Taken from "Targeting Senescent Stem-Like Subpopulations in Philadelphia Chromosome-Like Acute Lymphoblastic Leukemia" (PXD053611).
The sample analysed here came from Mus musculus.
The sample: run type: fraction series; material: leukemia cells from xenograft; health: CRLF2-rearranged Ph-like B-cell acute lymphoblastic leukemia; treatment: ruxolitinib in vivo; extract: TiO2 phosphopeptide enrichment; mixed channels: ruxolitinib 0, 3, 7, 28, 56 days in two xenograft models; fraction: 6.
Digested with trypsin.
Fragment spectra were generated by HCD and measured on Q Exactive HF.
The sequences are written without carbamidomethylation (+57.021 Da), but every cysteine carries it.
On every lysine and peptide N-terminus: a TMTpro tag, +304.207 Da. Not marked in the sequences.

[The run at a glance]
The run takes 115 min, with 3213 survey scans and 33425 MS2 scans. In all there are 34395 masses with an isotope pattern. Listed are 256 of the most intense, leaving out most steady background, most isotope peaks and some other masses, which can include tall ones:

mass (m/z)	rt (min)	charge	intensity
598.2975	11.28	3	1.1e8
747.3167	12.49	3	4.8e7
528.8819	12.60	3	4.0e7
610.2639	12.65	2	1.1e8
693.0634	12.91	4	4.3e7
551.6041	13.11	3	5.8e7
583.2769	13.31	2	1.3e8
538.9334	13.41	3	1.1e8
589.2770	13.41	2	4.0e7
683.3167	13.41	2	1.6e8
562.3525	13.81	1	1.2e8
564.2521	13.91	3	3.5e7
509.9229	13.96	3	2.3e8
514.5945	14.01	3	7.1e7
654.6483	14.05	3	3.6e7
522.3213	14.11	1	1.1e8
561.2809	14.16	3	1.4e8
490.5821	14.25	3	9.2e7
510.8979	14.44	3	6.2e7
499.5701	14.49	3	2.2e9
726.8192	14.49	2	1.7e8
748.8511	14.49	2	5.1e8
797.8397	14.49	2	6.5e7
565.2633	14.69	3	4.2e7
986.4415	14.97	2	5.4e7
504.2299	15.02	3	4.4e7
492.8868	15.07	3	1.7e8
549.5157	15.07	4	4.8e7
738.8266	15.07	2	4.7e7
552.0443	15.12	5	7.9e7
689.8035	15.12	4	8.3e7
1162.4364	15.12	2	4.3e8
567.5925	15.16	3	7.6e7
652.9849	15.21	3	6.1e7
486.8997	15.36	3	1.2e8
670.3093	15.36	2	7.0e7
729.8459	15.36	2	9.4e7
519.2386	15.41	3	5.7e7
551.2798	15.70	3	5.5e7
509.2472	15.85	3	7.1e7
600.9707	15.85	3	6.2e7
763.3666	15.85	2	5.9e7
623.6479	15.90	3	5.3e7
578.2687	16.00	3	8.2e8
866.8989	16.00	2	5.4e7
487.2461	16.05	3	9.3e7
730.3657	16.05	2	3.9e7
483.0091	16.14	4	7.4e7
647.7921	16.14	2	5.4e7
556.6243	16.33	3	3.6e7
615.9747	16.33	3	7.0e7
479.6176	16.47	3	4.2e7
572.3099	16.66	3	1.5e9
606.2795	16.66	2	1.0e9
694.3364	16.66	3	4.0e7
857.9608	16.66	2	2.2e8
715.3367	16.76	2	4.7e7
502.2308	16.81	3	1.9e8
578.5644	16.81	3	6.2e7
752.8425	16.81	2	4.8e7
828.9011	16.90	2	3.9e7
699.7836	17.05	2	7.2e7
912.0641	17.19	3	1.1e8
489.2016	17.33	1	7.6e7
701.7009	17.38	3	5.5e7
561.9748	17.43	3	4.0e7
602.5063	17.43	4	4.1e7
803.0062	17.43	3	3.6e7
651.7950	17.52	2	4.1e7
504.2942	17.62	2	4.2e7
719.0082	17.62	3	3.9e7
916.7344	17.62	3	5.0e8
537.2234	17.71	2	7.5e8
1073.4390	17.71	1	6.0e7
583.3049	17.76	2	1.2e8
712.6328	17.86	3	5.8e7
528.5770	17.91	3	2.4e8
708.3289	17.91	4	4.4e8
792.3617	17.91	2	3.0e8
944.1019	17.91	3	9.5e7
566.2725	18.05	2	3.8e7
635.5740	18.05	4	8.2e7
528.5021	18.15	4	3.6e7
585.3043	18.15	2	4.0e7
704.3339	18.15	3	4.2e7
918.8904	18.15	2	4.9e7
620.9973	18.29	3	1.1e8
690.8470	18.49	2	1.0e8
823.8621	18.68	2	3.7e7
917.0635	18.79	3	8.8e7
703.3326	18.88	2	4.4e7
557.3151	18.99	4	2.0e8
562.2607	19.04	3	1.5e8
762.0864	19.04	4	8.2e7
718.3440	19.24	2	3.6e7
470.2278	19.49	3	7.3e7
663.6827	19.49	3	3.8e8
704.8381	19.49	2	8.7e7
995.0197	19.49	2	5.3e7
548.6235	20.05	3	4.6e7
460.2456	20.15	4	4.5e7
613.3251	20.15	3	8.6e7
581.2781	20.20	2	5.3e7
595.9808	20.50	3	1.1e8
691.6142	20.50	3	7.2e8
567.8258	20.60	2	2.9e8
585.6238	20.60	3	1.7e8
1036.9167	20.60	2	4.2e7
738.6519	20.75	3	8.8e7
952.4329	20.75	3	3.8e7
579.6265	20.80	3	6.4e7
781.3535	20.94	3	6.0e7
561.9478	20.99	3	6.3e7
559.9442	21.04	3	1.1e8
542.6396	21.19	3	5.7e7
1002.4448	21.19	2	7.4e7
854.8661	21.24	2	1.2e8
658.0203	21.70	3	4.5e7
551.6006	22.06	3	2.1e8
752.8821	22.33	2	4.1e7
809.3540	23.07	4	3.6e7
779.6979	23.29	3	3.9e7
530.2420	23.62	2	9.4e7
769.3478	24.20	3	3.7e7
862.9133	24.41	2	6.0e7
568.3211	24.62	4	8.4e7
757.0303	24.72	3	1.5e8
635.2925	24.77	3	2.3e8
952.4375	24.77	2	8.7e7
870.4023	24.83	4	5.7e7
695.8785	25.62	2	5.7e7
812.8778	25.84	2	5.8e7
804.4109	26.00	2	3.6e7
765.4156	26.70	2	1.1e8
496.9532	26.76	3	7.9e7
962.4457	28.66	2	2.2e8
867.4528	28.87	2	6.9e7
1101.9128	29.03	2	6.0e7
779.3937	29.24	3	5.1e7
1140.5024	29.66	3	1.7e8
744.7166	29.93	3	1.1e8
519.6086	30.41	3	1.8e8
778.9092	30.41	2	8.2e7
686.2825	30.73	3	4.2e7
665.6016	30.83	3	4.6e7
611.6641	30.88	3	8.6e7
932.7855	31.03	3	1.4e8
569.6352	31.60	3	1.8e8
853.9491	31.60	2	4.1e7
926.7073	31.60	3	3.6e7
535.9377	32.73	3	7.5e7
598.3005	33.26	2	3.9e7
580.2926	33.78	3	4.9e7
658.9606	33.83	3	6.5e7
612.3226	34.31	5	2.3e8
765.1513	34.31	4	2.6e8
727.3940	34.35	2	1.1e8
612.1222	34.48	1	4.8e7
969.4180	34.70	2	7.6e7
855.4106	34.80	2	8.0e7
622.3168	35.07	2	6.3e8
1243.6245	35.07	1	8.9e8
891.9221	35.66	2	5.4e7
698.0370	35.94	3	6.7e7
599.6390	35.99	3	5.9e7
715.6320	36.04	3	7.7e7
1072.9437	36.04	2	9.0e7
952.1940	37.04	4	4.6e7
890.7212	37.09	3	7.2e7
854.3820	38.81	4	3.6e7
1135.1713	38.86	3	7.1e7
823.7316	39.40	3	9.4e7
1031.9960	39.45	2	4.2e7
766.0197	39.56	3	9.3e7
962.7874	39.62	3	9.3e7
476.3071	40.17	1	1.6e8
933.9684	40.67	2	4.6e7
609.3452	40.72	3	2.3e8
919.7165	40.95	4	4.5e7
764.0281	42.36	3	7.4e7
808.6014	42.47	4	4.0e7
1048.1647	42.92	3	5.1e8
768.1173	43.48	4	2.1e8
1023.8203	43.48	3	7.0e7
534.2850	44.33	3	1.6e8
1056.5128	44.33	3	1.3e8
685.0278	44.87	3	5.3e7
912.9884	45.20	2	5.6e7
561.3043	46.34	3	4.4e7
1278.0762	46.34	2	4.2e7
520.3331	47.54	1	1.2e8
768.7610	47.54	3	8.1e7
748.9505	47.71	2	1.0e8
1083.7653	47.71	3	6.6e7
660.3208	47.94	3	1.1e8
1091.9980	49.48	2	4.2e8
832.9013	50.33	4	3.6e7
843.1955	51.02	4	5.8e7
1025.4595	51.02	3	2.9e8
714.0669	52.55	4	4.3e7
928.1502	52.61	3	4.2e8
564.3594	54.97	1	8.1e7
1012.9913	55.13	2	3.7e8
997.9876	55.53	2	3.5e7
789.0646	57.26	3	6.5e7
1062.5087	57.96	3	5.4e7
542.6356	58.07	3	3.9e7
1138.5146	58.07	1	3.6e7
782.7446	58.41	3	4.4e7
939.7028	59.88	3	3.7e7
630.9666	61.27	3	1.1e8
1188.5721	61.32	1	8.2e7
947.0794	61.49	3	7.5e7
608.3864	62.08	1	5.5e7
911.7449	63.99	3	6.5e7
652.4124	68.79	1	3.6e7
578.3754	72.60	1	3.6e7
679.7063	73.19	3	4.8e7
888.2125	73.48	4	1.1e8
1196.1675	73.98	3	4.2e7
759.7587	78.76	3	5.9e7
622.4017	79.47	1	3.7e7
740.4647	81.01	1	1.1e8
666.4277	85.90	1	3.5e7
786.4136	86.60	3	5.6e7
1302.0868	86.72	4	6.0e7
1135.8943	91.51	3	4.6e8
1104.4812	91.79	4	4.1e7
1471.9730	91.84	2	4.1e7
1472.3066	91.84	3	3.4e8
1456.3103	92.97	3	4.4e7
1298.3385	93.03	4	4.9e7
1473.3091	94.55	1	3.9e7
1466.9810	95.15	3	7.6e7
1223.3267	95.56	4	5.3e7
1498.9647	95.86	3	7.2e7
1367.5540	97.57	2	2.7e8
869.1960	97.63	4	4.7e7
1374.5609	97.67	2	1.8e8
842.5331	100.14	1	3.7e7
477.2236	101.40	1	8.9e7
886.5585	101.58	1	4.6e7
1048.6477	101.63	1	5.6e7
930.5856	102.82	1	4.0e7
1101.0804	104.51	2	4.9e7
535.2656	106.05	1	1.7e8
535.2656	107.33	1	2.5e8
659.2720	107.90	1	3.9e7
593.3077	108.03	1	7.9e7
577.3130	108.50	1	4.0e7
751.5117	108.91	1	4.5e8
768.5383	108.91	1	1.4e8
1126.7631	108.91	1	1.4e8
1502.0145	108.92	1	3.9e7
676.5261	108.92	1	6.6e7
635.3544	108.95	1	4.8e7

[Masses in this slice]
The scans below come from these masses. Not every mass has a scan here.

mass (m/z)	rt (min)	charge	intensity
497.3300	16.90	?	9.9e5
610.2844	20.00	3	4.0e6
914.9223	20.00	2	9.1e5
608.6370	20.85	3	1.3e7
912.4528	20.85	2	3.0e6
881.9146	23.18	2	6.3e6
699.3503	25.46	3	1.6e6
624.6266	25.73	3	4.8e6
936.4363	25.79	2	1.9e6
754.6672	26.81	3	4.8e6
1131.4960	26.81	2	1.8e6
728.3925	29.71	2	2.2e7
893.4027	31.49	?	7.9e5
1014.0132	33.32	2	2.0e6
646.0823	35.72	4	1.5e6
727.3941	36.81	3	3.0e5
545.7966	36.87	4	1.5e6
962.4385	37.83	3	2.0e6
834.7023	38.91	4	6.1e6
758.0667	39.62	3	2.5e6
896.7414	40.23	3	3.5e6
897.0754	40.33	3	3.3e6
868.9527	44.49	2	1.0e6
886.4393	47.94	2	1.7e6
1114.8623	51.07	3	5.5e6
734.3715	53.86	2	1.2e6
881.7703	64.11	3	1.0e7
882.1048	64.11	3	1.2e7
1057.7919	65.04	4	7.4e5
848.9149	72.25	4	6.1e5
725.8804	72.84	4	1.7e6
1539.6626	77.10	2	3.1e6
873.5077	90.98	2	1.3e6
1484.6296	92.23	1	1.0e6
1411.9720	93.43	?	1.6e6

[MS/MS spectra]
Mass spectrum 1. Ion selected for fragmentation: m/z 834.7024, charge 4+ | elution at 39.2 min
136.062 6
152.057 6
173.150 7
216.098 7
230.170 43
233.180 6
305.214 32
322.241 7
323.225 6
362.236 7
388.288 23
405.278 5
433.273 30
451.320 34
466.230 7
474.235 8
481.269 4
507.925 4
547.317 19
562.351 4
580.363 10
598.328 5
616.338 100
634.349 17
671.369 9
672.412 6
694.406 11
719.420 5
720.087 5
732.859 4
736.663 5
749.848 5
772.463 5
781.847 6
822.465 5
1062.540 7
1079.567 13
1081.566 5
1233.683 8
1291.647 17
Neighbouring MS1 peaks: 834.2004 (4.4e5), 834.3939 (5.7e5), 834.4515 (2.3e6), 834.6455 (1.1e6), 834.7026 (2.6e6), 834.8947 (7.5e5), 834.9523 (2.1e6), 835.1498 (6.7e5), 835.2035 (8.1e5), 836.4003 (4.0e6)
Fragment assignments: 451.320 (y1 +K); 580.363 (y2 +E); 694.406 (y3 +N); 822.465 (y4 +Q); 1079.567 (y6 +QE); 1291.647 (y8 +PD); 719.420 (y10³⁺ +KK); 433.273 (b1 +Q); 547.317 (b2 +N); 562.351 (y2-H2O); 1062.540 (y6-NH3); 616.338 (b3-H3PO4); 1081.566 (b8-H3PO4); 405.278 (a1); 466.230 (int PPVGD); 305.214 (tag ion)
ID: QNS(+79.97)PPVGDKKPDQEQNEK via the M+1 peak (confidence 0.99)

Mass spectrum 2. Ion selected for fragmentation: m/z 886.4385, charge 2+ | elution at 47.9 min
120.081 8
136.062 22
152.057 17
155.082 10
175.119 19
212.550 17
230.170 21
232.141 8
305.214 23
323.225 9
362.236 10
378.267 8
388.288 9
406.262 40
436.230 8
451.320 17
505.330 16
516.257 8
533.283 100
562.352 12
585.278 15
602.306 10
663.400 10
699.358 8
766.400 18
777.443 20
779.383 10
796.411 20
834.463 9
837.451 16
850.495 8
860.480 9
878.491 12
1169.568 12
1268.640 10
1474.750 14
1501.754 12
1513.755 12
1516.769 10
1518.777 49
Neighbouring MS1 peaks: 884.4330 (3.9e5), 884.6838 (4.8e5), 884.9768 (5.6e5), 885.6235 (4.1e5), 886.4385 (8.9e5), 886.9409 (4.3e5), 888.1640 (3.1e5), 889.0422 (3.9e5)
Fragment assignments: 175.119 (y1 +R); 232.141 (y2 +G); 436.230 (y4 +GF); 533.283 (y5 +P); 406.262 (b1 +T); 505.330 (b2 +V); 562.352 (b3 +G); 663.400 (b4 +T); 777.443 (b5 +N); 878.491 (b6 +T); 516.257 (y5-NH3); 602.306 (y6-H3PO4); 699.358 (y7-H3PO4); 796.411 (y8-H3PO4); 1169.568 (y12-H3PO4); 1268.640 (y13-H3PO4); 860.480 (b6-H2O); 378.267 (a1); 850.495 (a6); 837.451 (parent-H3PO4²⁺); 155.082 (int PG); 120.081 (Imm-F); 305.214 (tag ion)
ID: TVGTNTPPS(+79.97)PGFGR (confidence 0.99)

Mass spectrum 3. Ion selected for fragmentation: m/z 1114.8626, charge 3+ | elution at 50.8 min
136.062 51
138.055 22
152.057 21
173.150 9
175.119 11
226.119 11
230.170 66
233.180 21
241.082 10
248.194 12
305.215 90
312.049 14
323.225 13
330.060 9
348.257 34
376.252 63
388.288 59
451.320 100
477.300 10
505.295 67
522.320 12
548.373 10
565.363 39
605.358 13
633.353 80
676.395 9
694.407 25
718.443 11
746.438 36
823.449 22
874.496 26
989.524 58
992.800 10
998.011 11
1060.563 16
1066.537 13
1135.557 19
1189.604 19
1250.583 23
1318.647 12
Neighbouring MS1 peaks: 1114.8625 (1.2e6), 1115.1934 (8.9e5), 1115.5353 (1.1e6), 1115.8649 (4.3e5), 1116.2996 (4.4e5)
Fragment assignments: 451.320 (y1 +K); 565.363 (y2 +N); 694.407 (y3 +E); 823.449 (y4 +E); 1066.537 (y6 +NE); 376.252 (b1 +A); 505.295 (b2 +E); 633.353 (b3 +Q); 746.438 (b4 +L); 874.496 (b5 +Q); 989.524 (b6 +D); 1060.563 (b7 +A); 1189.604 (b8 +E); 1318.647 (b9 +E); 998.011 (b12²⁺ +EKD); 676.395 (y3-H2O); 1135.557 (y7-H3PO4); 1250.583 (y8-H3PO4); 348.257 (a1); 477.300 (a2); 605.358 (a3); 718.443 (a4); 305.215 (tag ion)
ID: AEQLQDAEEEKDDS(+79.97)NEEENK (confidence 0.99)

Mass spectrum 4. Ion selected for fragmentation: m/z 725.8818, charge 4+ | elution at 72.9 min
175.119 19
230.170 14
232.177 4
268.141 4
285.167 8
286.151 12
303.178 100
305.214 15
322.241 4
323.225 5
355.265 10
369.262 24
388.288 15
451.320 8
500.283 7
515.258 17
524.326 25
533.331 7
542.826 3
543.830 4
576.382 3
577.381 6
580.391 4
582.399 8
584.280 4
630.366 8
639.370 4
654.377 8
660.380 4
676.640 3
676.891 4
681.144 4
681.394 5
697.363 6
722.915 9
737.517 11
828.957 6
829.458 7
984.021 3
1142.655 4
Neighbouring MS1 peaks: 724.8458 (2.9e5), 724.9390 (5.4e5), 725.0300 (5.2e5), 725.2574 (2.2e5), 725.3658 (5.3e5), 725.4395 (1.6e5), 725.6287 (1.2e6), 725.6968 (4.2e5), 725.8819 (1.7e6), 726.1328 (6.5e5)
Fragment assignments: 175.119 (y1 +R); 303.178 (y2 +Q); 515.258 (y4 +PD); 737.517 (b1 +K); 369.262 (b1²⁺); 285.167 (y2-H2O); 286.151 (y2-NH3); 584.280 (y5-H3PO4); 305.214 (tag ion)
ID: KPSSS(+79.97)PDLWKVS(+79.97)PDQR via the M+1 peak (confidence 0.40); KPS(+79.97)SSPDLWKVS(+79.97)PDQR via the M+1 peak (confidence 0.10); KPSS(+79.97)SPDLWKVS(+79.97)PDQR via the M+1 peak (confidence 0.10); KPSS(+79.97)S(+79.97)PDLWKVSPDQR via the M+1 peak (confidence 0.10)

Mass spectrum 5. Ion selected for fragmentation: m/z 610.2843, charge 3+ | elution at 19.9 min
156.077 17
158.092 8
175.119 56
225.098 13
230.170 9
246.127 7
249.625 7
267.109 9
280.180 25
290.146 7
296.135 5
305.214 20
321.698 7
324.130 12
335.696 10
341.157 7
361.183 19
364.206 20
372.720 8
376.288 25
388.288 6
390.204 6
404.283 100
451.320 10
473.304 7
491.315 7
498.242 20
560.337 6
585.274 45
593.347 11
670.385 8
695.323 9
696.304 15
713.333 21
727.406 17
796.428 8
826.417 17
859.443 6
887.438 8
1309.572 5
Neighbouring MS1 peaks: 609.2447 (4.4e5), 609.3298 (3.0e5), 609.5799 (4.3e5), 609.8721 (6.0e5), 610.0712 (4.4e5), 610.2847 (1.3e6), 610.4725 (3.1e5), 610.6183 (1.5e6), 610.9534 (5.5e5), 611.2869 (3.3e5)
Fragment assignments: 175.119 (y1 +R); 290.146 (y2 +D); 361.183 (y3 +A); 498.242 (y4 +H); 249.625 (y4²⁺); 585.274 (y5 +S); 713.333 (y6 +Q); 826.417 (y7 +L); 404.283 (b1 +V); 491.315 (b2 +S); 158.092 (y1-NH3); 695.323 (y6-H2O); 696.304 (y6-NH3); 473.304 (b2-H2O); 560.337 (b3-H3PO4); 376.288 (a1); 225.098 (int SH); 296.135 (int SHA); 324.130 (int HAD); 305.214 (tag ion)
ID: VSS(+79.97)QGCLQSHADR (confidence 0.95)

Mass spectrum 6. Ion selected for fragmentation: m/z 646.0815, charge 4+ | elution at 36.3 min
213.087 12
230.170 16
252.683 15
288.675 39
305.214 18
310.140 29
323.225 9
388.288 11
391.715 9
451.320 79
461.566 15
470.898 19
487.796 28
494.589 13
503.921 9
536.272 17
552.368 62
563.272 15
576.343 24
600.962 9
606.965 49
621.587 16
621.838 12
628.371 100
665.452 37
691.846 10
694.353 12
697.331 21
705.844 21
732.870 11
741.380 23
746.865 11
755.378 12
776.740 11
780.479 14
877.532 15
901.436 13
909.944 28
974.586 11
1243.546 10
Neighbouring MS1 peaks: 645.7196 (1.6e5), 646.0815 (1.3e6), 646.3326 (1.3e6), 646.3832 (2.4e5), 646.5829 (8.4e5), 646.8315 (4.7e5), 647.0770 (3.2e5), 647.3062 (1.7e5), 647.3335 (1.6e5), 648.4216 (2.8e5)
Fragment assignments: 451.320 (y1 +K); 552.368 (y2 +T); 665.452 (y3 +I); 780.479 (y4 +D); 877.532 (y5 +P); 974.586 (y6 +P); 487.796 (y6²⁺); 576.343 (b2 +RD); 288.675 (b2²⁺); 391.715 (b4-H3PO4²⁺); 563.272 (b7-H3PO4²⁺); 705.844 (b9-H3PO4²⁺); 755.378 (b10-H3PO4²⁺); 909.944 (b13-H3PO4²⁺); 621.587 (parent-H3PO4⁴⁺); 213.087 (int PD); 310.140 (int PPD); 305.214 (tag ion); 621.838 (parent-H3PO4⁴⁺ M+1)
ID: RDHS(+79.97)NNDREVPPDITK (confidence 0.99)

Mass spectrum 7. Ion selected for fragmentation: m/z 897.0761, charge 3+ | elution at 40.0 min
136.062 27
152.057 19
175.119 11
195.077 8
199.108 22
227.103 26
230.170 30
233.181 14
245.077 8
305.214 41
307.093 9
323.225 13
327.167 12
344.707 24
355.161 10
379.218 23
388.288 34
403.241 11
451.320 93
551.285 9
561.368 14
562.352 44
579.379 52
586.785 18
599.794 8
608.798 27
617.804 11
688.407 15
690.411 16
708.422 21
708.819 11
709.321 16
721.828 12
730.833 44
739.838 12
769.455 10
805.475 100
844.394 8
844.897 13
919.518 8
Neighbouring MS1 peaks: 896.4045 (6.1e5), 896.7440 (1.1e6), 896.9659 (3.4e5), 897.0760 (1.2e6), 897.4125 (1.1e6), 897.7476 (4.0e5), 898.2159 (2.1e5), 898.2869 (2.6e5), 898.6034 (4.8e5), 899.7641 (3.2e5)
Fragment assignments: 451.320 (y1 +K); 579.379 (y2 +Q); 708.422 (y3 +E); 805.475 (y4 +P); 403.241 (y4²⁺); 919.518 (y5 +N); 561.368 (y2-H2O); 562.352 (y2-NH3); 690.411 (y3-H2O); 688.407 (b4-H3PO4); 344.707 (b4-H3PO4²⁺); 199.108 (int PE-CO); 227.103 (int PE); 245.077 (int ED); 355.161 (int PEQ); 305.214 (tag ion)
ID: GRTS(+79.97)S(+79.97)TNEDEDLNPEQK via the M+1 peak (confidence 0.35); GRTS(+79.97)ST(+79.97)NEDEDLNPEQK via the M+1 peak (confidence 0.30); GRT(+79.97)SST(+79.97)NEDEDLNPEQK via the M+1 peak (confidence 0.10); GRT(+79.97)SS(+79.97)TNEDEDLNPEQK via the M+1 peak (confidence 0.10)

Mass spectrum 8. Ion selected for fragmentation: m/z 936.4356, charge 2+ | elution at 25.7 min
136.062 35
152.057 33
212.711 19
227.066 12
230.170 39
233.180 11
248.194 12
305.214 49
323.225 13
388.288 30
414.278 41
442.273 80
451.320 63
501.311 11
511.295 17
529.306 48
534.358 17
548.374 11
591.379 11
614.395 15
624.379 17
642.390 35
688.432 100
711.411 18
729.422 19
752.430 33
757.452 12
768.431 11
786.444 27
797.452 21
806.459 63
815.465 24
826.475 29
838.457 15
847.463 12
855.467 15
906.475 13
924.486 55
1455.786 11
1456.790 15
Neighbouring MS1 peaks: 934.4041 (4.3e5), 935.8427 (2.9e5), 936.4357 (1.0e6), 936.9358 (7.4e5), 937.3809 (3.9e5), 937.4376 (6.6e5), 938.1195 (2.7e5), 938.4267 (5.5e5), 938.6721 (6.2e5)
Fragment assignments: 451.320 (y1 +K); 752.430 (y4 +PGM(+15.99)); 442.273 (b1 +H); 529.306 (b2 +S); 642.390 (b3 +L); 729.422 (b4 +S); 786.444 (b5 +G); 534.358 (y2-CH4SO); 591.379 (y3-CH4SO); 688.432 (y4-CH4SO); 511.295 (b2-H2O); 624.379 (b3-H2O); 711.411 (b4-H2O); 768.431 (b5-H2O); 855.467 (b6-H3PO4); 414.278 (a1); 501.311 (a2); 614.395 (a3); 305.214 (tag ion)
ID: HSLSGS(+79.97)S(+79.97)PGM(+15.99)K (confidence 0.98)

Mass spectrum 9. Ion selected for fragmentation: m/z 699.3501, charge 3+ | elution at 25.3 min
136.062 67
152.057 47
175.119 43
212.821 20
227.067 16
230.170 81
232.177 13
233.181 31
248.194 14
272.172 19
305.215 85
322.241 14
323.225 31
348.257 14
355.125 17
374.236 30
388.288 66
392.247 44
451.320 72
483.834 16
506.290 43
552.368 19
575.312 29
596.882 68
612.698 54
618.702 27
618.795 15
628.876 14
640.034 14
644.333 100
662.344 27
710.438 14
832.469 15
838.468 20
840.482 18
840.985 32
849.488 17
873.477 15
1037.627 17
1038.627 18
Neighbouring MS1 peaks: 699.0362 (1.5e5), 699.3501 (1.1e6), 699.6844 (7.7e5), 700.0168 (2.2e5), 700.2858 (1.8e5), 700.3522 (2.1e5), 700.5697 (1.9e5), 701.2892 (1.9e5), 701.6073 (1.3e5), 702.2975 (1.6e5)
Fragment assignments: 451.320 (y1 +K); 628.876 (y5²⁺); 392.247 (b1 +S); 506.290 (b2 +N); 596.882 (y5-CH4SO²⁺); 575.312 (b3-H3PO4); 305.215 (tag ion)
ID: SNS(+79.97)S(+79.97)PEM(+15.99)KK (confidence 0.99)

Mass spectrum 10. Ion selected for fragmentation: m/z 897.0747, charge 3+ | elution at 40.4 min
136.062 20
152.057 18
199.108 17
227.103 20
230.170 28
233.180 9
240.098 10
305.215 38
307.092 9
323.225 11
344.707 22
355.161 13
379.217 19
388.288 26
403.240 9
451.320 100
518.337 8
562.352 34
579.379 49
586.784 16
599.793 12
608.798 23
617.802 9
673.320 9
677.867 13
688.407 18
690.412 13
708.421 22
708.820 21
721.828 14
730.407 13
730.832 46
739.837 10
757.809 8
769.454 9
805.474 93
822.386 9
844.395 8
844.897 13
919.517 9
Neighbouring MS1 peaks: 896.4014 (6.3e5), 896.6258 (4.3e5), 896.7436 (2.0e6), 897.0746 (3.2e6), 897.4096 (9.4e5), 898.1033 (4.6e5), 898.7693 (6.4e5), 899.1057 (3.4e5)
Fragment assignments: 451.320 (y1 +K); 579.379 (y2 +Q); 708.421 (y3 +E); 805.474 (y4 +P); 403.240 (y4²⁺); 919.517 (y5 +N); 518.337 (b2 +GR); 562.352 (y2-NH3); 690.412 (y3-H2O); 688.407 (b4-H3PO4); 344.707 (b4-H3PO4²⁺); 199.108 (int PE-CO); 227.103 (int PE); 355.161 (int PEQ); 305.215 (tag ion)
ID: GRTS(+79.97)S(+79.97)TNEDEDLNPEQK via the M+1 peak (confidence 0.35); GRTS(+79.97)ST(+79.97)NEDEDLNPEQK via the M+1 peak (confidence 0.35); GRT(+79.97)SST(+79.97)NEDEDLNPEQK via the M+1 peak (confidence 0.10); GRT(+79.97)SS(+79.97)TNEDEDLNPEQK via the M+1 peak (confidence 0.10)

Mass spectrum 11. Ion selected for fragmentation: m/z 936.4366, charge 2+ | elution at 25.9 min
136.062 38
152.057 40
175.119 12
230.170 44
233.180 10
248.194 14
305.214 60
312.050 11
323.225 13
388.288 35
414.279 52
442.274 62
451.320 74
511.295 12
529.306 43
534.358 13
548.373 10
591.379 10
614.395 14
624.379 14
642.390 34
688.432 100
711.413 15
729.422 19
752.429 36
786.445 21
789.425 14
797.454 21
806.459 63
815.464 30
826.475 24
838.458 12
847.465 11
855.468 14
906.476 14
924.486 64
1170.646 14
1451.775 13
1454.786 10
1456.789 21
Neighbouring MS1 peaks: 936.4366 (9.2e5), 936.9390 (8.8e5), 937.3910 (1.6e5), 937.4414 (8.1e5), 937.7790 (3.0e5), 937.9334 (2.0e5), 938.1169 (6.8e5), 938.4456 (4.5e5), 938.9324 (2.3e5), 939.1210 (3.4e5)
Same precursor as scan 8 and at about the same time. Shared peaks include scan 8's b1, b2, b3, b4, b5, y1 and y4.
Fragment assignments: 451.320 (y1 +K); 752.429 (y4 +PGM(+15.99)); 442.274 (b1 +H); 529.306 (b2 +S); 642.390 (b3 +L); 729.422 (b4 +S); 786.445 (b5 +G); 534.358 (y2-CH4SO); 591.379 (y3-CH4SO); 688.432 (y4-CH4SO); 511.295 (b2-H2O); 624.379 (b3-H2O); 711.413 (b4-H2O); 855.468 (b6-H3PO4); 414.279 (a1); 614.395 (a3); 305.214 (tag ion)
ID: HSLSGS(+79.97)S(+79.97)PGM(+15.99)K (confidence 0.98)

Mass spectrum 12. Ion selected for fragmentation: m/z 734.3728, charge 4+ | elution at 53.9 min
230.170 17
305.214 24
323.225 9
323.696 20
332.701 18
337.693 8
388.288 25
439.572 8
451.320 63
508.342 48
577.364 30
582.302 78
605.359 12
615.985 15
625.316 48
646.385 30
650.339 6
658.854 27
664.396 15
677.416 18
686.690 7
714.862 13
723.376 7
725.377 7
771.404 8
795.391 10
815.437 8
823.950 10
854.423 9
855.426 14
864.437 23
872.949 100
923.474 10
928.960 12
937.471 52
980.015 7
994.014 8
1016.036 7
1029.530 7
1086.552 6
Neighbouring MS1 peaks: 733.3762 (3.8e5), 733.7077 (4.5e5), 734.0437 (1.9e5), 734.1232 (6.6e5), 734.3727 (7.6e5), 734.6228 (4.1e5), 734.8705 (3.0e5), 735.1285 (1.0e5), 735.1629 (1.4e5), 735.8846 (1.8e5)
Fragment assignments: 451.320 (y1 +K); 508.342 (y2 +G); 658.854 (b8²⁺); 439.572 (b8³⁺); 723.376 (b9²⁺ +E); 815.437 (b11²⁺ +LA); 872.949 (b12²⁺ +D); 582.302 (b12³⁺); 937.471 (b13²⁺ +E); 625.316 (b13³⁺); 994.014 (b14²⁺ +I); 1029.530 (b15²⁺ +A); 686.690 (b15³⁺); 1086.552 (b16²⁺ +N); 577.364 (y3-H3PO4); 664.396 (y4-H3PO4); 332.701 (y4-H3PO4²⁺); 650.339 (b8-NH3²⁺); 714.862 (b9-NH3²⁺); 771.404 (b10-NH3²⁺); 864.437 (b12-NH3²⁺); 928.960 (b13-NH3²⁺); 305.214 (tag ion)
ID: RQAQQERDELADEIANSS(+79.97)GK via the M+1 peak (confidence 0.90); RQAQQERDELADEIANS(+79.97)SGK via the M+1 peak (confidence 0.10)

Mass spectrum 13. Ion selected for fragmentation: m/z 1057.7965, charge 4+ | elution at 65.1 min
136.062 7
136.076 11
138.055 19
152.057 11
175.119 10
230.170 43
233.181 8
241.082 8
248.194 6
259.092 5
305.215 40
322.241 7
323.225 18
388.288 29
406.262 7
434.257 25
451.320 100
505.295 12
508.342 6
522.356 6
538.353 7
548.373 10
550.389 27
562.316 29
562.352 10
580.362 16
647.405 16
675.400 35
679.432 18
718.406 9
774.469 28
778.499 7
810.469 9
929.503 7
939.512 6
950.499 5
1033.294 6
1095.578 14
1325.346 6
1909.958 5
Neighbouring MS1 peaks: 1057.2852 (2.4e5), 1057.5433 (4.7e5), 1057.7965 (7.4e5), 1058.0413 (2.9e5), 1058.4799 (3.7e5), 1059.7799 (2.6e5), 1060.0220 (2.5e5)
Fragment assignments: 451.320 (y1 +K); 550.389 (y2 +V); 679.432 (y3 +E); 810.469 (y4 +M); 939.512 (y5 +E); 434.257 (b1 +E); 505.295 (b2 +A); 562.316 (b3 +G); 675.400 (b4 +I); 774.469 (b5 +V); 1095.578 (b8-H3PO4); 406.262 (a1); 647.405 (a4); 241.082 (int EE-H2O); 259.092 (int EE); 562.352 (int EK); 305.215 (tag ion)
ID: EAGIVHS(+79.97)DAEKEQEEEEQKQEMEVK via the M+2 peak (confidence 0.85)

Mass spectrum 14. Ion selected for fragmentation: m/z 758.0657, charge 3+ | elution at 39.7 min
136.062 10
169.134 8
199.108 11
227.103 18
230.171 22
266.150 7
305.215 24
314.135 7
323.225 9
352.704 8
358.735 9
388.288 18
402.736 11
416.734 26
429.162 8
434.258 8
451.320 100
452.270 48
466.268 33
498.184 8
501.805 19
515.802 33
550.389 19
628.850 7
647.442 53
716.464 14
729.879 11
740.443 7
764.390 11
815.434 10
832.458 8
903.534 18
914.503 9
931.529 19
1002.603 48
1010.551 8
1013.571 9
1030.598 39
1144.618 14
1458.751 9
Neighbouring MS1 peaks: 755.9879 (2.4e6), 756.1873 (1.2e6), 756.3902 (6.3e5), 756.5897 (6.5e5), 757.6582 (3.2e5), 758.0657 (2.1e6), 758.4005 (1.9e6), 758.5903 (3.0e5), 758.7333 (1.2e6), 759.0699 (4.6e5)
Fragment assignments: 451.320 (y1 +K); 550.389 (y2 +V); 647.442 (y3 +P); 434.258 (b1 +E); 352.704 (b3²⁺ +RN); 832.458 (b4 +Q); 416.734 (b4²⁺); 931.529 (b5 +V); 466.268 (b5²⁺); 1030.598 (b6 +V); 515.802 (b6²⁺); 628.850 (b8²⁺ +PE); 1458.751 (b10 +SD); 729.879 (b10²⁺); 716.464 (y4-H3PO4); 358.735 (y4-H3PO4²⁺); 1144.618 (y8-H3PO4); 815.434 (b4-NH3); 914.503 (b5-NH3); 1013.571 (b6-NH3); 764.390 (b11-H3PO4²⁺); 903.534 (a5); 1002.603 (a6); 199.108 (int PE-CO); 227.103 (int PE); 314.135 (int PES); 429.162 (int PESD); 305.215 (tag ion)
ID: ERNQVVPESDS(+79.97)PVK (confidence 0.99)

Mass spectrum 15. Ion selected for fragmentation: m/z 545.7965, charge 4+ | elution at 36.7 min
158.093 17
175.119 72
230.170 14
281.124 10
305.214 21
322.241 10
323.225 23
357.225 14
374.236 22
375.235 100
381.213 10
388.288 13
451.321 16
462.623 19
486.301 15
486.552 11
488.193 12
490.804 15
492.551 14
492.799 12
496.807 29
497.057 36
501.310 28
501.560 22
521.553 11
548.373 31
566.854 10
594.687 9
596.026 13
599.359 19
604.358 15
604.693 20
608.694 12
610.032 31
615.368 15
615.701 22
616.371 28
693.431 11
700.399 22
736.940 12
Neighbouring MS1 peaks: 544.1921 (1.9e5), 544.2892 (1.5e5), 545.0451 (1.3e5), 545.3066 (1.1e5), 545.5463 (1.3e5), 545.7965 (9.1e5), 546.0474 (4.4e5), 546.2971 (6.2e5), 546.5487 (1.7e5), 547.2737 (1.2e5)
Fragment assignments: 175.119 (y1 +R); 375.235 (y3 +SL); 700.399 (y6 +PID); 566.854 (y7²⁺ +K); 693.431 (y9²⁺ +PR); 462.623 (y9³⁺); 158.093 (y1-NH3); 357.225 (y3-H2O); 305.214 (tag ion)
ID: S(+79.97)RS(+79.97)PRKPIDSLR (confidence 0.90)

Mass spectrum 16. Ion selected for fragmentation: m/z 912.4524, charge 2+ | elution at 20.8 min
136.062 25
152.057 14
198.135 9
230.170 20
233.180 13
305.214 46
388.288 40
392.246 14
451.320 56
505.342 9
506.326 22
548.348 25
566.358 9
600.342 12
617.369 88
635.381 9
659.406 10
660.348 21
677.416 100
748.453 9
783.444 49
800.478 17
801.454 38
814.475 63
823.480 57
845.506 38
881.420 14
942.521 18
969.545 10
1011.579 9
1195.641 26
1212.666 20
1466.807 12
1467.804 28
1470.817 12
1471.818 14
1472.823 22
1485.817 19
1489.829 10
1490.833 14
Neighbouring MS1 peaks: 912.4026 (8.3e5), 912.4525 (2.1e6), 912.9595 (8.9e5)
Fragment assignments: 451.320 (y1 +K); 677.416 (y3 +PE); 748.453 (y4 +A); 845.506 (y5 +P); 392.246 (b1 +S); 548.348 (b2 +R); 659.406 (y3-H2O); 1011.579 (y7-H3PO4); 617.369 (b3-H3PO4); 881.420 (b5-H3PO4); 305.214 (tag ion)
ID: SRS(+79.97)PS(+79.97)PAPEK (confidence 0.99)

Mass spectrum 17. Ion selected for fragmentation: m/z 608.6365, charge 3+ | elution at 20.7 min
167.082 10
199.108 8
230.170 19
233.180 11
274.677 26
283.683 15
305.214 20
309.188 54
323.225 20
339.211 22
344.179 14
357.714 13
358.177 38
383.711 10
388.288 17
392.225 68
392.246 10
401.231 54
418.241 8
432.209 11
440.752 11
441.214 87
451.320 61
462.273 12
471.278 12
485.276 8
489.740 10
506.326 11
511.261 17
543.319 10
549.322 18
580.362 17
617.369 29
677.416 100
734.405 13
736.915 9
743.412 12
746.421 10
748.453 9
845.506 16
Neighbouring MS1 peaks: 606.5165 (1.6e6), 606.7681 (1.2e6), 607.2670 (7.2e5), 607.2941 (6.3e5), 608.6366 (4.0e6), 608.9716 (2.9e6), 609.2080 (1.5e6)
Same neutral mass as scan 16, at another charge and at about the same time. Shared peaks include that scan's b1, y1, y3, y4 and y5.
Fragment assignments: 451.320 (y1 +K); 580.362 (y2 +E); 677.416 (y3 +P); 339.211 (y3²⁺); 748.453 (y4 +A); 845.506 (y5 +P); 392.246 (b1 +S); 274.677 (b2²⁺ +R); 358.177 (b3²⁺ +S(+79.97)); 617.369 (b3-H3PO4); 309.188 (b3-H3PO4²⁺); 357.714 (b4-H3PO4²⁺); 441.214 (b5-H3PO4²⁺); 489.740 (b6-H3PO4²⁺); 305.214 (tag ion)
ID: SRS(+79.97)PS(+79.97)PAPEK (confidence 0.99)

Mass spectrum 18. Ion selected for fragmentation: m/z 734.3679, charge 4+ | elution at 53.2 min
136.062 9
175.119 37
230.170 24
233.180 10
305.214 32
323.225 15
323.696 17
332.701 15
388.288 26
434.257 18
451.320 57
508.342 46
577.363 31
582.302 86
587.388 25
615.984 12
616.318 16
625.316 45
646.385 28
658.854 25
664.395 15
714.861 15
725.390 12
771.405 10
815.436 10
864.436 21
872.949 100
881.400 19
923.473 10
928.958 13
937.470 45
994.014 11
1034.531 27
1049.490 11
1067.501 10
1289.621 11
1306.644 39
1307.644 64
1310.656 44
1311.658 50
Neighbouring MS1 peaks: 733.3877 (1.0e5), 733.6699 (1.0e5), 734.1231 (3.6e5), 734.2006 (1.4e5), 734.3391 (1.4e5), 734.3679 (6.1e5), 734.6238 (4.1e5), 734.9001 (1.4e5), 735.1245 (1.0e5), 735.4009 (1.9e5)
Fragment assignments: 451.320 (y1 +K); 508.342 (y2 +G); 658.854 (b8²⁺); 815.436 (b11²⁺ +ELA); 872.949 (b12²⁺ +D); 582.302 (b12³⁺); 937.470 (b13²⁺ +E); 625.316 (b13³⁺); 994.014 (b14²⁺ +I); 577.363 (y3-H2O); 664.395 (y4-H3PO4); 332.701 (y4-H3PO4²⁺); 714.861 (b9-NH3²⁺); 771.405 (b10-NH3²⁺); 864.436 (b12-NH3²⁺); 928.958 (b13-NH3²⁺); 305.214 (tag ion)
ID: RQAQQERDELADEIAN(+0.98)S(+79.97)SGK (confidence 0.50); RQAQQERDELADEIANSS(+79.97)GK via the M+1 peak (confidence 0.35)

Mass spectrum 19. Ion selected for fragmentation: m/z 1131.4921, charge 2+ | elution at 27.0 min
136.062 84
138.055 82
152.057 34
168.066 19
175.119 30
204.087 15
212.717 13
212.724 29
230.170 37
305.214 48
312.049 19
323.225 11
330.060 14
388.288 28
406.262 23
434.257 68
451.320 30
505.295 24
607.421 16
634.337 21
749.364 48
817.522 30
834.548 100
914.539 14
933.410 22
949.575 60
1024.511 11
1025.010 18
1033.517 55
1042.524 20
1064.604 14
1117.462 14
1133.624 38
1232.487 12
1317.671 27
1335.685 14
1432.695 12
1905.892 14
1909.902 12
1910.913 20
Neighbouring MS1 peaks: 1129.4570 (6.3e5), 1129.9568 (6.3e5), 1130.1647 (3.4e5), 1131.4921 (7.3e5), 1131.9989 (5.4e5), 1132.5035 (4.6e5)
Fragment assignments: 175.119 (y1 +R); 607.421 (y2 +K); 834.548 (y4 +NI); 949.575 (y5 +D); 1064.604 (y6 +D); 434.257 (b1 +E); 505.295 (b2 +A); 634.337 (b3 +E); 749.364 (b4 +D); 817.522 (y4-NH3); 1133.624 (y7-H3PO4); 933.410 (b6-H3PO4); 406.262 (a1); 305.214 (tag ion)
ID: EAEDS(+79.97)DS(+79.97)DDNIKR (confidence 0.99)

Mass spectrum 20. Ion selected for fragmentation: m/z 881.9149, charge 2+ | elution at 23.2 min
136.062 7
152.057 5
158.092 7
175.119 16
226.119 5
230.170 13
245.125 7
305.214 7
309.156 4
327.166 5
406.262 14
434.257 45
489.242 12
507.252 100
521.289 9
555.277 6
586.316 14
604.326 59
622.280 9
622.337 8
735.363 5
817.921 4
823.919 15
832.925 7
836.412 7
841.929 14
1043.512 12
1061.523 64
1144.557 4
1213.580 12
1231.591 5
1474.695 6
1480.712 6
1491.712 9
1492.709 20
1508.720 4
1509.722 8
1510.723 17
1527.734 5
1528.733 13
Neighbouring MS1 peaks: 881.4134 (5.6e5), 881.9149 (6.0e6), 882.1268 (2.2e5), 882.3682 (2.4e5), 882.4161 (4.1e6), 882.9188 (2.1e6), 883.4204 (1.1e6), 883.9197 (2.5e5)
Fragment assignments: 175.119 (y1 +R); 507.252 (y5); 622.280 (y6 +D); 735.363 (y7 +L); 836.412 (y8 +T); 1061.523 (y10 +PQ); 434.257 (b1 +E); 521.289 (b2 +S); 158.092 (y1-NH3); 245.125 (y2-NH3); 489.242 (y5-H2O); 1043.512 (y10-H2O); 1144.557 (y11-H3PO4); 1231.591 (y12-H3PO4); 604.326 (b3-H3PO4); 406.262 (a1); 832.925 (parent-H3PO4²⁺); 226.119 (int PQ); 309.156 (int PQT-H2O); 327.166 (int PQT); 555.277 (int PQTLD); 305.214 (tag ion)
ID: EST(+79.97)PQTLDSSASR (confidence 0.98)

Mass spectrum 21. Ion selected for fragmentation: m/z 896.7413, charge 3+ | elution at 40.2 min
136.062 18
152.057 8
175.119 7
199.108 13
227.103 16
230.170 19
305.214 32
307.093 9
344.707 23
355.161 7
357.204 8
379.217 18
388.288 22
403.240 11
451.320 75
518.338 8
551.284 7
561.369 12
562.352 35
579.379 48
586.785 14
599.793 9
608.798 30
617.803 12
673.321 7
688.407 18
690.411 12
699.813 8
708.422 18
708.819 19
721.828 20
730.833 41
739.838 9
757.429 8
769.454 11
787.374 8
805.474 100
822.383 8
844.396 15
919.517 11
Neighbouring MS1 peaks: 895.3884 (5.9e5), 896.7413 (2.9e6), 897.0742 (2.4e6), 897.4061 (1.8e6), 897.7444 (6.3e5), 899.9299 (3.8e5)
Fragment assignments: 451.320 (y1 +K); 579.379 (y2 +Q); 708.422 (y3 +E); 805.474 (y4 +P); 403.240 (y4²⁺); 919.517 (y5 +N); 518.338 (b2 +GR); 561.369 (y2-H2O); 562.352 (y2-NH3); 690.411 (y3-H2O); 688.407 (b4-H3PO4); 344.707 (b4-H3PO4²⁺); 199.108 (int PE-CO); 227.103 (int PE); 355.161 (int PEQ); 305.214 (tag ion)
ID: GRTS(+79.97)S(+79.97)TNEDEDLNPEQK (confidence 0.40); GRTS(+79.97)ST(+79.97)NEDEDLNPEQK (confidence 0.30); GRT(+79.97)SS(+79.97)TNEDEDLNPEQK (confidence 0.10); GRT(+79.97)SST(+79.97)NEDEDLNPEQK (confidence 0.10)

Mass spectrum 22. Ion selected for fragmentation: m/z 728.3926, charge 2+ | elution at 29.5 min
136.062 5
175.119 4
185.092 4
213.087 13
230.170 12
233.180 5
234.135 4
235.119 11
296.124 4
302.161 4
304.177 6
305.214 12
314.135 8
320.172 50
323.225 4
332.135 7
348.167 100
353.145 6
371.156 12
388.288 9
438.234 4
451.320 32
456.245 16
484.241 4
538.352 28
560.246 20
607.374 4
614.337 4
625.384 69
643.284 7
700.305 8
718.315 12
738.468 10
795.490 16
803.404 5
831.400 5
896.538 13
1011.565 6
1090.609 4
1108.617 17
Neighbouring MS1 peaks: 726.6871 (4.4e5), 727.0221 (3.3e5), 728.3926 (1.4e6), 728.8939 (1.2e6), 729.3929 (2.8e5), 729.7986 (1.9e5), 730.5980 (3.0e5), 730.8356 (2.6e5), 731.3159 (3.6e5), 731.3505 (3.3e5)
Fragment assignments: 451.320 (y1 +K); 538.352 (y2 +S); 625.384 (y3 +S); 738.468 (y4 +I); 718.315 (b3 +T(+79.97)MT); 831.400 (b4 +I); 607.374 (y3-H2O); 700.305 (b3-H2O); 803.404 (a4); 305.214 (tag ion)
ID: T(+79.97)MTISSK (confidence 0.95)

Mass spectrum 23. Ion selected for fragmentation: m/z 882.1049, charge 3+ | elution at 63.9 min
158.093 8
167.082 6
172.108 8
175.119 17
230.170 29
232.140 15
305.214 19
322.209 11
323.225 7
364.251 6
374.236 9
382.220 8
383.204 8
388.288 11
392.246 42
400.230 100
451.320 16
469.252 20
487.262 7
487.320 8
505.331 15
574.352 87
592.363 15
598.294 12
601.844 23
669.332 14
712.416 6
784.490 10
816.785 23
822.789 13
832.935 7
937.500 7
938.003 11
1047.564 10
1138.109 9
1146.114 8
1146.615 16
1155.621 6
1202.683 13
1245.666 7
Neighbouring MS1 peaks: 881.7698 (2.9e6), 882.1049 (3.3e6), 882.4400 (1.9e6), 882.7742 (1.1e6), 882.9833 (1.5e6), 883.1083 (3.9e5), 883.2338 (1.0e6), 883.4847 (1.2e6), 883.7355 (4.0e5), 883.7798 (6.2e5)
Fragment assignments: 175.119 (y1 +R); 232.140 (y2 +G); 400.230 (y4 +PA); 392.246 (b1 +S); 505.331 (b2 +L); 158.093 (y1-NH3); 382.220 (y4-H2O); 383.204 (y4-NH3); 469.252 (y5-H3PO4); 598.294 (y6-H3PO4); 669.332 (y7-H3PO4); 1202.683 (y9-H3PO4); 601.844 (y9-H3PO4²⁺); 937.500 (y16-H3PO4²⁺); 487.320 (b2-H2O); 574.352 (b3-H3PO4); 784.490 (b5-H3PO4); 1245.666 (b10-H3PO4); 364.251 (a1); 305.214 (tag ion); 938.003 (y16-H3PO4²⁺ M+1)
ID: SLS(+79.97)PLSGTTDTKAES(+79.97)PAGR via the M+1 peak (confidence 0.90); SLSPLS(+79.97)GTTDTKAES(+79.97)PAGR via the M+1 peak (confidence 0.05)

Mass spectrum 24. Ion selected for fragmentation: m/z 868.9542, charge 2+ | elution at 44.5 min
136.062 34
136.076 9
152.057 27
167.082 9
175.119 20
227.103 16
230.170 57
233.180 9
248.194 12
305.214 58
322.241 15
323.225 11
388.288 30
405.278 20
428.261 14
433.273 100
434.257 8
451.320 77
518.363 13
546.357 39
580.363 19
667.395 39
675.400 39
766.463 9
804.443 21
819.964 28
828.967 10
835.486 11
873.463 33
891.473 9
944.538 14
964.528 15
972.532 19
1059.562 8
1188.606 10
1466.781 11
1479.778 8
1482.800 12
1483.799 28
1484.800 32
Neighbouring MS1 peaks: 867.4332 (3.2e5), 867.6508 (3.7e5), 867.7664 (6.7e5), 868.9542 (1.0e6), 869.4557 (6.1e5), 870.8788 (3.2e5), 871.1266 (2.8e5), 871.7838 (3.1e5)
Fragment assignments: 451.320 (y1 +K); 580.363 (y2 +E); 667.395 (y3 +S); 766.463 (y4 +V); 433.273 (b1 +Q); 546.357 (b2 +L); 675.400 (b3 +E); 804.443 (b4 +E); 835.486 (y5-H3PO4); 964.528 (y6-H3PO4); 873.463 (b5-H3PO4); 972.532 (b6-H3PO4); 1059.562 (b7-H3PO4); 1188.606 (b8-H3PO4); 405.278 (a1); 518.363 (a2); 819.964 (parent-H3PO4²⁺); 305.214 (tag ion)
ID: QLEES(+79.97)VSEK (confidence 0.99)

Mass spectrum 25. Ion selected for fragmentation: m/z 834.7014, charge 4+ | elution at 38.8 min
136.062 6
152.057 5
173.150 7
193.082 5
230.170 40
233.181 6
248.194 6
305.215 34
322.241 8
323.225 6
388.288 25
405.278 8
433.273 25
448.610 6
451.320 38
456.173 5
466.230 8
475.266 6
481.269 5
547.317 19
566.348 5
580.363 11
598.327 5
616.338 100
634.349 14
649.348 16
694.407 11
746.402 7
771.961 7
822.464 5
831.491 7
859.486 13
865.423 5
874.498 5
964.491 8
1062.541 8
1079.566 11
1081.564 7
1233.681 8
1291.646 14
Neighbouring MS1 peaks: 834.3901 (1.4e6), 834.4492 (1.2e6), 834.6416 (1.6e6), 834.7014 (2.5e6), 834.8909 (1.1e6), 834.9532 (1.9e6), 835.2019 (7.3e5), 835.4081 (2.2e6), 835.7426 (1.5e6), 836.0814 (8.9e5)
Fragment assignments: 451.320 (y1 +K); 580.363 (y2 +E); 694.407 (y3 +N); 822.464 (y4 +Q); 1079.566 (y6 +QE); 1291.646 (y8 +PD); 874.498 (y15³⁺); 433.273 (b1 +Q); 547.317 (b2 +N); 1062.541 (y6-NH3); 616.338 (b3-H3PO4); 1081.564 (b8-H3PO4); 405.278 (a1); 466.230 (int PPVGD); 305.215 (tag ion)
ID: QNS(+79.97)PPVGDKKPDQEQNEK via the M+1 peak (confidence 0.99)

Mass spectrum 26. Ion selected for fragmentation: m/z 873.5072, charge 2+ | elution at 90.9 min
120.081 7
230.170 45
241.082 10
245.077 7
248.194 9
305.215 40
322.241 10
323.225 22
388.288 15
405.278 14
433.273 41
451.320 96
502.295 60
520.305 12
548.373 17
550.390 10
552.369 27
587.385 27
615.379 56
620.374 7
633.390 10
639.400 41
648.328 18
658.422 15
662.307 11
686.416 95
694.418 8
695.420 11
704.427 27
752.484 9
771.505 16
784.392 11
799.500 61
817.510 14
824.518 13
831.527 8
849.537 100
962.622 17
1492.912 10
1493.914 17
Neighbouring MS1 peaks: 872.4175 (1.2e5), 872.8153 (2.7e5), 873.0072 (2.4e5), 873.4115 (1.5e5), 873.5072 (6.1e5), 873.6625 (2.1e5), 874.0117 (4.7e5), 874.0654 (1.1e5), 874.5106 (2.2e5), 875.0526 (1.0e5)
Fragment assignments: 451.320 (y1 +K); 552.369 (y2 +T); 639.400 (y3 +S); 752.484 (y4 +L); 849.537 (y5 +P); 962.622 (y6 +L); 433.273 (b1 +Q); 784.392 (b4 +S(+79.97)LA); 831.527 (y5-H2O); 502.295 (b2-H3PO4); 615.379 (b3-H3PO4); 686.416 (b4-H3PO4); 799.500 (b5-H3PO4); 405.278 (a1); 824.518 (parent-H3PO4²⁺); 305.215 (tag ion)
ID: QS(+79.97)LALPLSTK (confidence 0.99)

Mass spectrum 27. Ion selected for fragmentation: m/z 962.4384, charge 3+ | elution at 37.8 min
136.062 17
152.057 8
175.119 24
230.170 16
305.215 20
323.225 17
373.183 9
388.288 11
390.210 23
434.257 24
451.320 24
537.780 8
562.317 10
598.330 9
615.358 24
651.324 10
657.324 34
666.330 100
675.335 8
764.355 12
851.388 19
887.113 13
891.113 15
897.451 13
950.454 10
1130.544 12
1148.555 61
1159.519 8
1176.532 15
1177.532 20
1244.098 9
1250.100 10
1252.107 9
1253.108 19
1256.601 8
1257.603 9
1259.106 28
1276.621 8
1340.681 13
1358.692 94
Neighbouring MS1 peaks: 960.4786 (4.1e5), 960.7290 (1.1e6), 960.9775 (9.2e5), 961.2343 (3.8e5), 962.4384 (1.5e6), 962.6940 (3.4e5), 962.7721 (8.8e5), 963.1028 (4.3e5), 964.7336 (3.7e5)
Fragment assignments: 175.119 (y1 +R); 390.210 (y3 +NT); 764.355 (y7); 851.388 (y8 +S); 950.454 (y9 +V); 1148.555 (y11 +PT); 1358.692 (y13 +PL); 434.257 (b1 +E); 562.317 (b2 +Q); 373.183 (y3-NH3); 1130.544 (y11-H2O); 1340.681 (y13-H2O); 1177.532 (y22-H3PO4²⁺); 537.780 (b7-H3PO4²⁺); 305.215 (tag ion)
ID: EQGT(+79.97)ESRSST(+79.97)PLPTVSSSAENTR (confidence 0.35); EQGTES(+79.97)RSST(+79.97)PLPTVSSSAENTR (confidence 0.20); EQGT(+79.97)ESRSS(+79.97)TPLPTVSSSAENTR (confidence 0.10); EQGT(+79.97)ESRS(+79.97)STPLPTVSSSAENTR (confidence 0.10)

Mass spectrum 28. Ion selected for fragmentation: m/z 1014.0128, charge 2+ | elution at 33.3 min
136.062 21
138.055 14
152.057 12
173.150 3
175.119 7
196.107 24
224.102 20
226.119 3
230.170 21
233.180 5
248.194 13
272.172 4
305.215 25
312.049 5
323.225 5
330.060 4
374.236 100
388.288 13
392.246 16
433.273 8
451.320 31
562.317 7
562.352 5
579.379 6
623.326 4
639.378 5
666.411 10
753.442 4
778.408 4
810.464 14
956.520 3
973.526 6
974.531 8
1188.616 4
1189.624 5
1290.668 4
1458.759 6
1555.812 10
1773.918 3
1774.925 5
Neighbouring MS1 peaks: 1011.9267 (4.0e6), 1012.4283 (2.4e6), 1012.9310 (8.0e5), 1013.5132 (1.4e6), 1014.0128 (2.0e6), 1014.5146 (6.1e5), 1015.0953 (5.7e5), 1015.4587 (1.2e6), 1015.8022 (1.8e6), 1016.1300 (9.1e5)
Fragment assignments: 451.320 (y1 +K); 579.379 (y2 +Q); 666.411 (y3 +S); 753.442 (y4 +S); 810.464 (y5 +G); 973.526 (y6 +Y); 1188.616 (y9 +GSA); 562.352 (y2-NH3); 639.378 (b4-H3PO4); 305.215 (tag ion); 974.531 (y6 M+1); 1189.624 (y9 M+1)
ID: S(+79.97)PPATGSAYGSSQK via the M+1 peak (confidence 0.85); SPPAT(+79.97)GSAYGSSQK via the M+1 peak (confidence 0.15)

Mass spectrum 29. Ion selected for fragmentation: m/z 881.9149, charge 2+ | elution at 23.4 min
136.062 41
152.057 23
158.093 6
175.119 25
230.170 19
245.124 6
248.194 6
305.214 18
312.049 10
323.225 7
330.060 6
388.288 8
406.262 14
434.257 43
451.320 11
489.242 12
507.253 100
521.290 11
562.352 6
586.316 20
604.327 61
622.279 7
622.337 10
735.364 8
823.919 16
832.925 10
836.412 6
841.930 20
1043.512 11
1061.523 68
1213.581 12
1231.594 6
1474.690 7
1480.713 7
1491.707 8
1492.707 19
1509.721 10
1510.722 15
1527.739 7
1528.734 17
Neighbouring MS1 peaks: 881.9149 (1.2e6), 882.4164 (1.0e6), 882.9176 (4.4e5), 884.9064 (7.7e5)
The same precursor as scan 20 and at about the same time. Shared peaks include that scan's b1, b2, y1, y5, y6, y7, y8 and y10.
Fragment assignments: 175.119 (y1 +R); 507.253 (y5); 622.279 (y6 +D); 735.364 (y7 +L); 836.412 (y8 +T); 1061.523 (y10 +PQ); 434.257 (b1 +E); 521.290 (b2 +S); 158.093 (y1-NH3); 245.124 (y2-NH3); 489.242 (y5-H2O); 1043.512 (y10-H2O); 1231.594 (y12-H3PO4); 604.327 (b3-H3PO4); 406.262 (a1); 832.925 (parent-H3PO4²⁺); 305.214 (tag ion)
ID: EST(+79.97)PQTLDSSASR (confidence 0.98)

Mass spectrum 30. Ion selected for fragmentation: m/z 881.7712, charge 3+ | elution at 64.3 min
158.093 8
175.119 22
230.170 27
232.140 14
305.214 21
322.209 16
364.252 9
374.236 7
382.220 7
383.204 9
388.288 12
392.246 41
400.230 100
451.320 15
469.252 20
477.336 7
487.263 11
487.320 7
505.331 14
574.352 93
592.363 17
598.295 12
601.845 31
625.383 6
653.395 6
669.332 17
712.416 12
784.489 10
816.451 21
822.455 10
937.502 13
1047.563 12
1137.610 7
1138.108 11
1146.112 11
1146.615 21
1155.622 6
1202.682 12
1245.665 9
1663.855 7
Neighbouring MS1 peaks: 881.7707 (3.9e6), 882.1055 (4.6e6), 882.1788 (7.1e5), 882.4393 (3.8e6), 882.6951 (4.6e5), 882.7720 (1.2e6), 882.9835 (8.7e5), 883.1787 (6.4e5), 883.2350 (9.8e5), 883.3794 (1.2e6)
Fragment assignments: 175.119 (y1 +R); 232.140 (y2 +G); 400.230 (y4 +PA); 392.246 (b1 +S); 505.331 (b2 +L); 158.093 (y1-NH3); 382.220 (y4-H2O); 383.204 (y4-NH3); 469.252 (y5-H3PO4); 598.295 (y6-H3PO4); 669.332 (y7-H3PO4); 1202.682 (y9-H3PO4); 601.845 (y9-H3PO4²⁺); 1663.855 (y14-H3PO4); 937.502 (y16-H3PO4²⁺); 487.320 (b2-H2O); 574.352 (b3-H3PO4); 784.489 (b5-H3PO4); 1245.665 (b10-H3PO4); 364.252 (a1); 477.336 (a2); 305.214 (tag ion)
ID: SLS(+79.97)PLSGTTDTKAES(+79.97)PAGR (confidence 0.98)

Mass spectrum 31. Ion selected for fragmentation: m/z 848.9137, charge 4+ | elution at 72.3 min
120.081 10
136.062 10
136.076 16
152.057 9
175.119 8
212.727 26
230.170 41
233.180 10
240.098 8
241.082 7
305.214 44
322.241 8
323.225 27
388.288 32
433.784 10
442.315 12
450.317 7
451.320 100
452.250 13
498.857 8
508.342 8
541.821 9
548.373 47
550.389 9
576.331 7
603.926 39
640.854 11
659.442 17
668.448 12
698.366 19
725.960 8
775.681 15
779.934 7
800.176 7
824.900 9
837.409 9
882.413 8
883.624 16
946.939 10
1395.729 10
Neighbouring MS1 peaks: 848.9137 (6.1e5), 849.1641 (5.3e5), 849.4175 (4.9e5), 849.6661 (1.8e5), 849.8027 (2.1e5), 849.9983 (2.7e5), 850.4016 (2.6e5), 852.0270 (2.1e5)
Fragment assignments: 451.320 (y1 +K); 883.624 (y2 +K); 442.315 (y2²⁺); 498.857 (y3²⁺ +I); 603.926 (y5²⁺ +PL); 668.448 (y6²⁺ +E); 725.960 (y7²⁺ +D); 433.784 (b2²⁺ +KE); 541.821 (b4²⁺ +SE); 659.442 (y6-H2O²⁺); 576.331 (b5-H3PO4²⁺); 640.854 (b6-H3PO4²⁺); 1395.729 (b7-H3PO4); 698.366 (b7-H3PO4²⁺); 305.214 (tag ion)
ID: KESES(+79.97)EDS(+79.97)S(+79.97)DDEPLIKK (confidence 0.90); KES(+79.97)ESEDS(+79.97)S(+79.97)DDEPLIKK (confidence 0.05)

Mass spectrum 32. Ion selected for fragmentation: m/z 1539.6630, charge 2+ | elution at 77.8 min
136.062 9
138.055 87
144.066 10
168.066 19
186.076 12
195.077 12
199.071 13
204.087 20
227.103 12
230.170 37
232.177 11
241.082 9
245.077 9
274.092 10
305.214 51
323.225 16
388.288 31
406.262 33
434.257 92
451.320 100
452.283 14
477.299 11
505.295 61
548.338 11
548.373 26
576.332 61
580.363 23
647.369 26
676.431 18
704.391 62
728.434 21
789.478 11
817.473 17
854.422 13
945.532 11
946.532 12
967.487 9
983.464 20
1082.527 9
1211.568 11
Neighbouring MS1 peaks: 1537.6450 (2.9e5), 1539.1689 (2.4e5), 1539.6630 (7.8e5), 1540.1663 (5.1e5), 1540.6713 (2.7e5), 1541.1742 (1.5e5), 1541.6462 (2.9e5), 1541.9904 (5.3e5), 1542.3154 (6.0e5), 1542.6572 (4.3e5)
Fragment assignments: 451.320 (y1 +K); 580.363 (y2 +E); 452.283 (b1 +F); 854.422 (b5); 983.464 (b6 +E); 1082.527 (b7 +V); 1211.568 (b8 +E); 305.214 (tag ion)
ID: FGESEEVEM(+15.99)EVES(+79.97)DEEDQEK (confidence 0.90)

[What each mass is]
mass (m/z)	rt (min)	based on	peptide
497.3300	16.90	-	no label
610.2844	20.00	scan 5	VSS(+79.97)QGCLQSHADR
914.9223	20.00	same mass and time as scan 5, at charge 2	VSS(+79.97)QGCLQSHADR
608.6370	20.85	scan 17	SRS(+79.97)PS(+79.97)PAPEK
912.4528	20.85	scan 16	SRS(+79.97)PS(+79.97)PAPEK
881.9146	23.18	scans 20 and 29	EST(+79.97)PQTLDSSASR
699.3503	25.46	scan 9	SNS(+79.97)S(+79.97)PEM(+15.99)KK
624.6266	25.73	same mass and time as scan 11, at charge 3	HSLSGS(+79.97)S(+79.97)PGM(+15.99)K
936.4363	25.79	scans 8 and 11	HSLSGS(+79.97)S(+79.97)PGM(+15.99)K
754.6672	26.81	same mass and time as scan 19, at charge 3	EAEDS(+79.97)DS(+79.97)DDNIKR
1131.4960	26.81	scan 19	EAEDS(+79.97)DS(+79.97)DDNIKR
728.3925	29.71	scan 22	T(+79.97)MTISSK
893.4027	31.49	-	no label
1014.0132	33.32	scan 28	S(+79.97)PPATGSAYGSSQK via the M+1 peak (site uncertain)
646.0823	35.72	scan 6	RDHS(+79.97)NNDREVPPDITK
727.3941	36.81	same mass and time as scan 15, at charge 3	S(+79.97)RS(+79.97)PRKPIDSLR
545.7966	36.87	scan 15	S(+79.97)RS(+79.97)PRKPIDSLR
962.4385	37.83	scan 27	EQGT(+79.97)ESRSST(+79.97)PLPTVSSSAENTR (only a guess)
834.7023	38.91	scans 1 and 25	QNS(+79.97)PPVGDKKPDQEQNEK via the M+1 peak
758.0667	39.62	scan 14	ERNQVVPESDS(+79.97)PVK
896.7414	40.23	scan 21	GRTS(+79.97)S(+79.97)TNEDEDLNPEQK (site uncertain)
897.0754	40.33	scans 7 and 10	GRTS(+79.97)S(+79.97)TNEDEDLNPEQK via the M+1 peak (site uncertain)
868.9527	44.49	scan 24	QLEES(+79.97)VSEK
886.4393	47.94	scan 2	TVGTNTPPS(+79.97)PGFGR
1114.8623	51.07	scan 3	AEQLQDAEEEKDDS(+79.97)NEEENK
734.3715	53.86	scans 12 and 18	RQAQQERDELADEIANSS(+79.97)GK via the M+1 peak (site uncertain)
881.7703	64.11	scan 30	SLS(+79.97)PLSGTTDTKAES(+79.97)PAGR
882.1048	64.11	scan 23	SLS(+79.97)PLSGTTDTKAES(+79.97)PAGR via the M+1 peak (site uncertain)
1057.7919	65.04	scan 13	EAGIVHS(+79.97)DAEKEQEEEEQKQEMEVK via the M+2 peak
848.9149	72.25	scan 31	KESES(+79.97)EDS(+79.97)S(+79.97)DDEPLIKK (site uncertain)
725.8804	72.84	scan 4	KPSSS(+79.97)PDLWKVS(+79.97)PDQR via the M+1 peak (only a guess)
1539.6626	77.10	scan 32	FGESEEVEM(+15.99)EVES(+79.97)DEEDQEK
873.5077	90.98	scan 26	QS(+79.97)LALPLSTK
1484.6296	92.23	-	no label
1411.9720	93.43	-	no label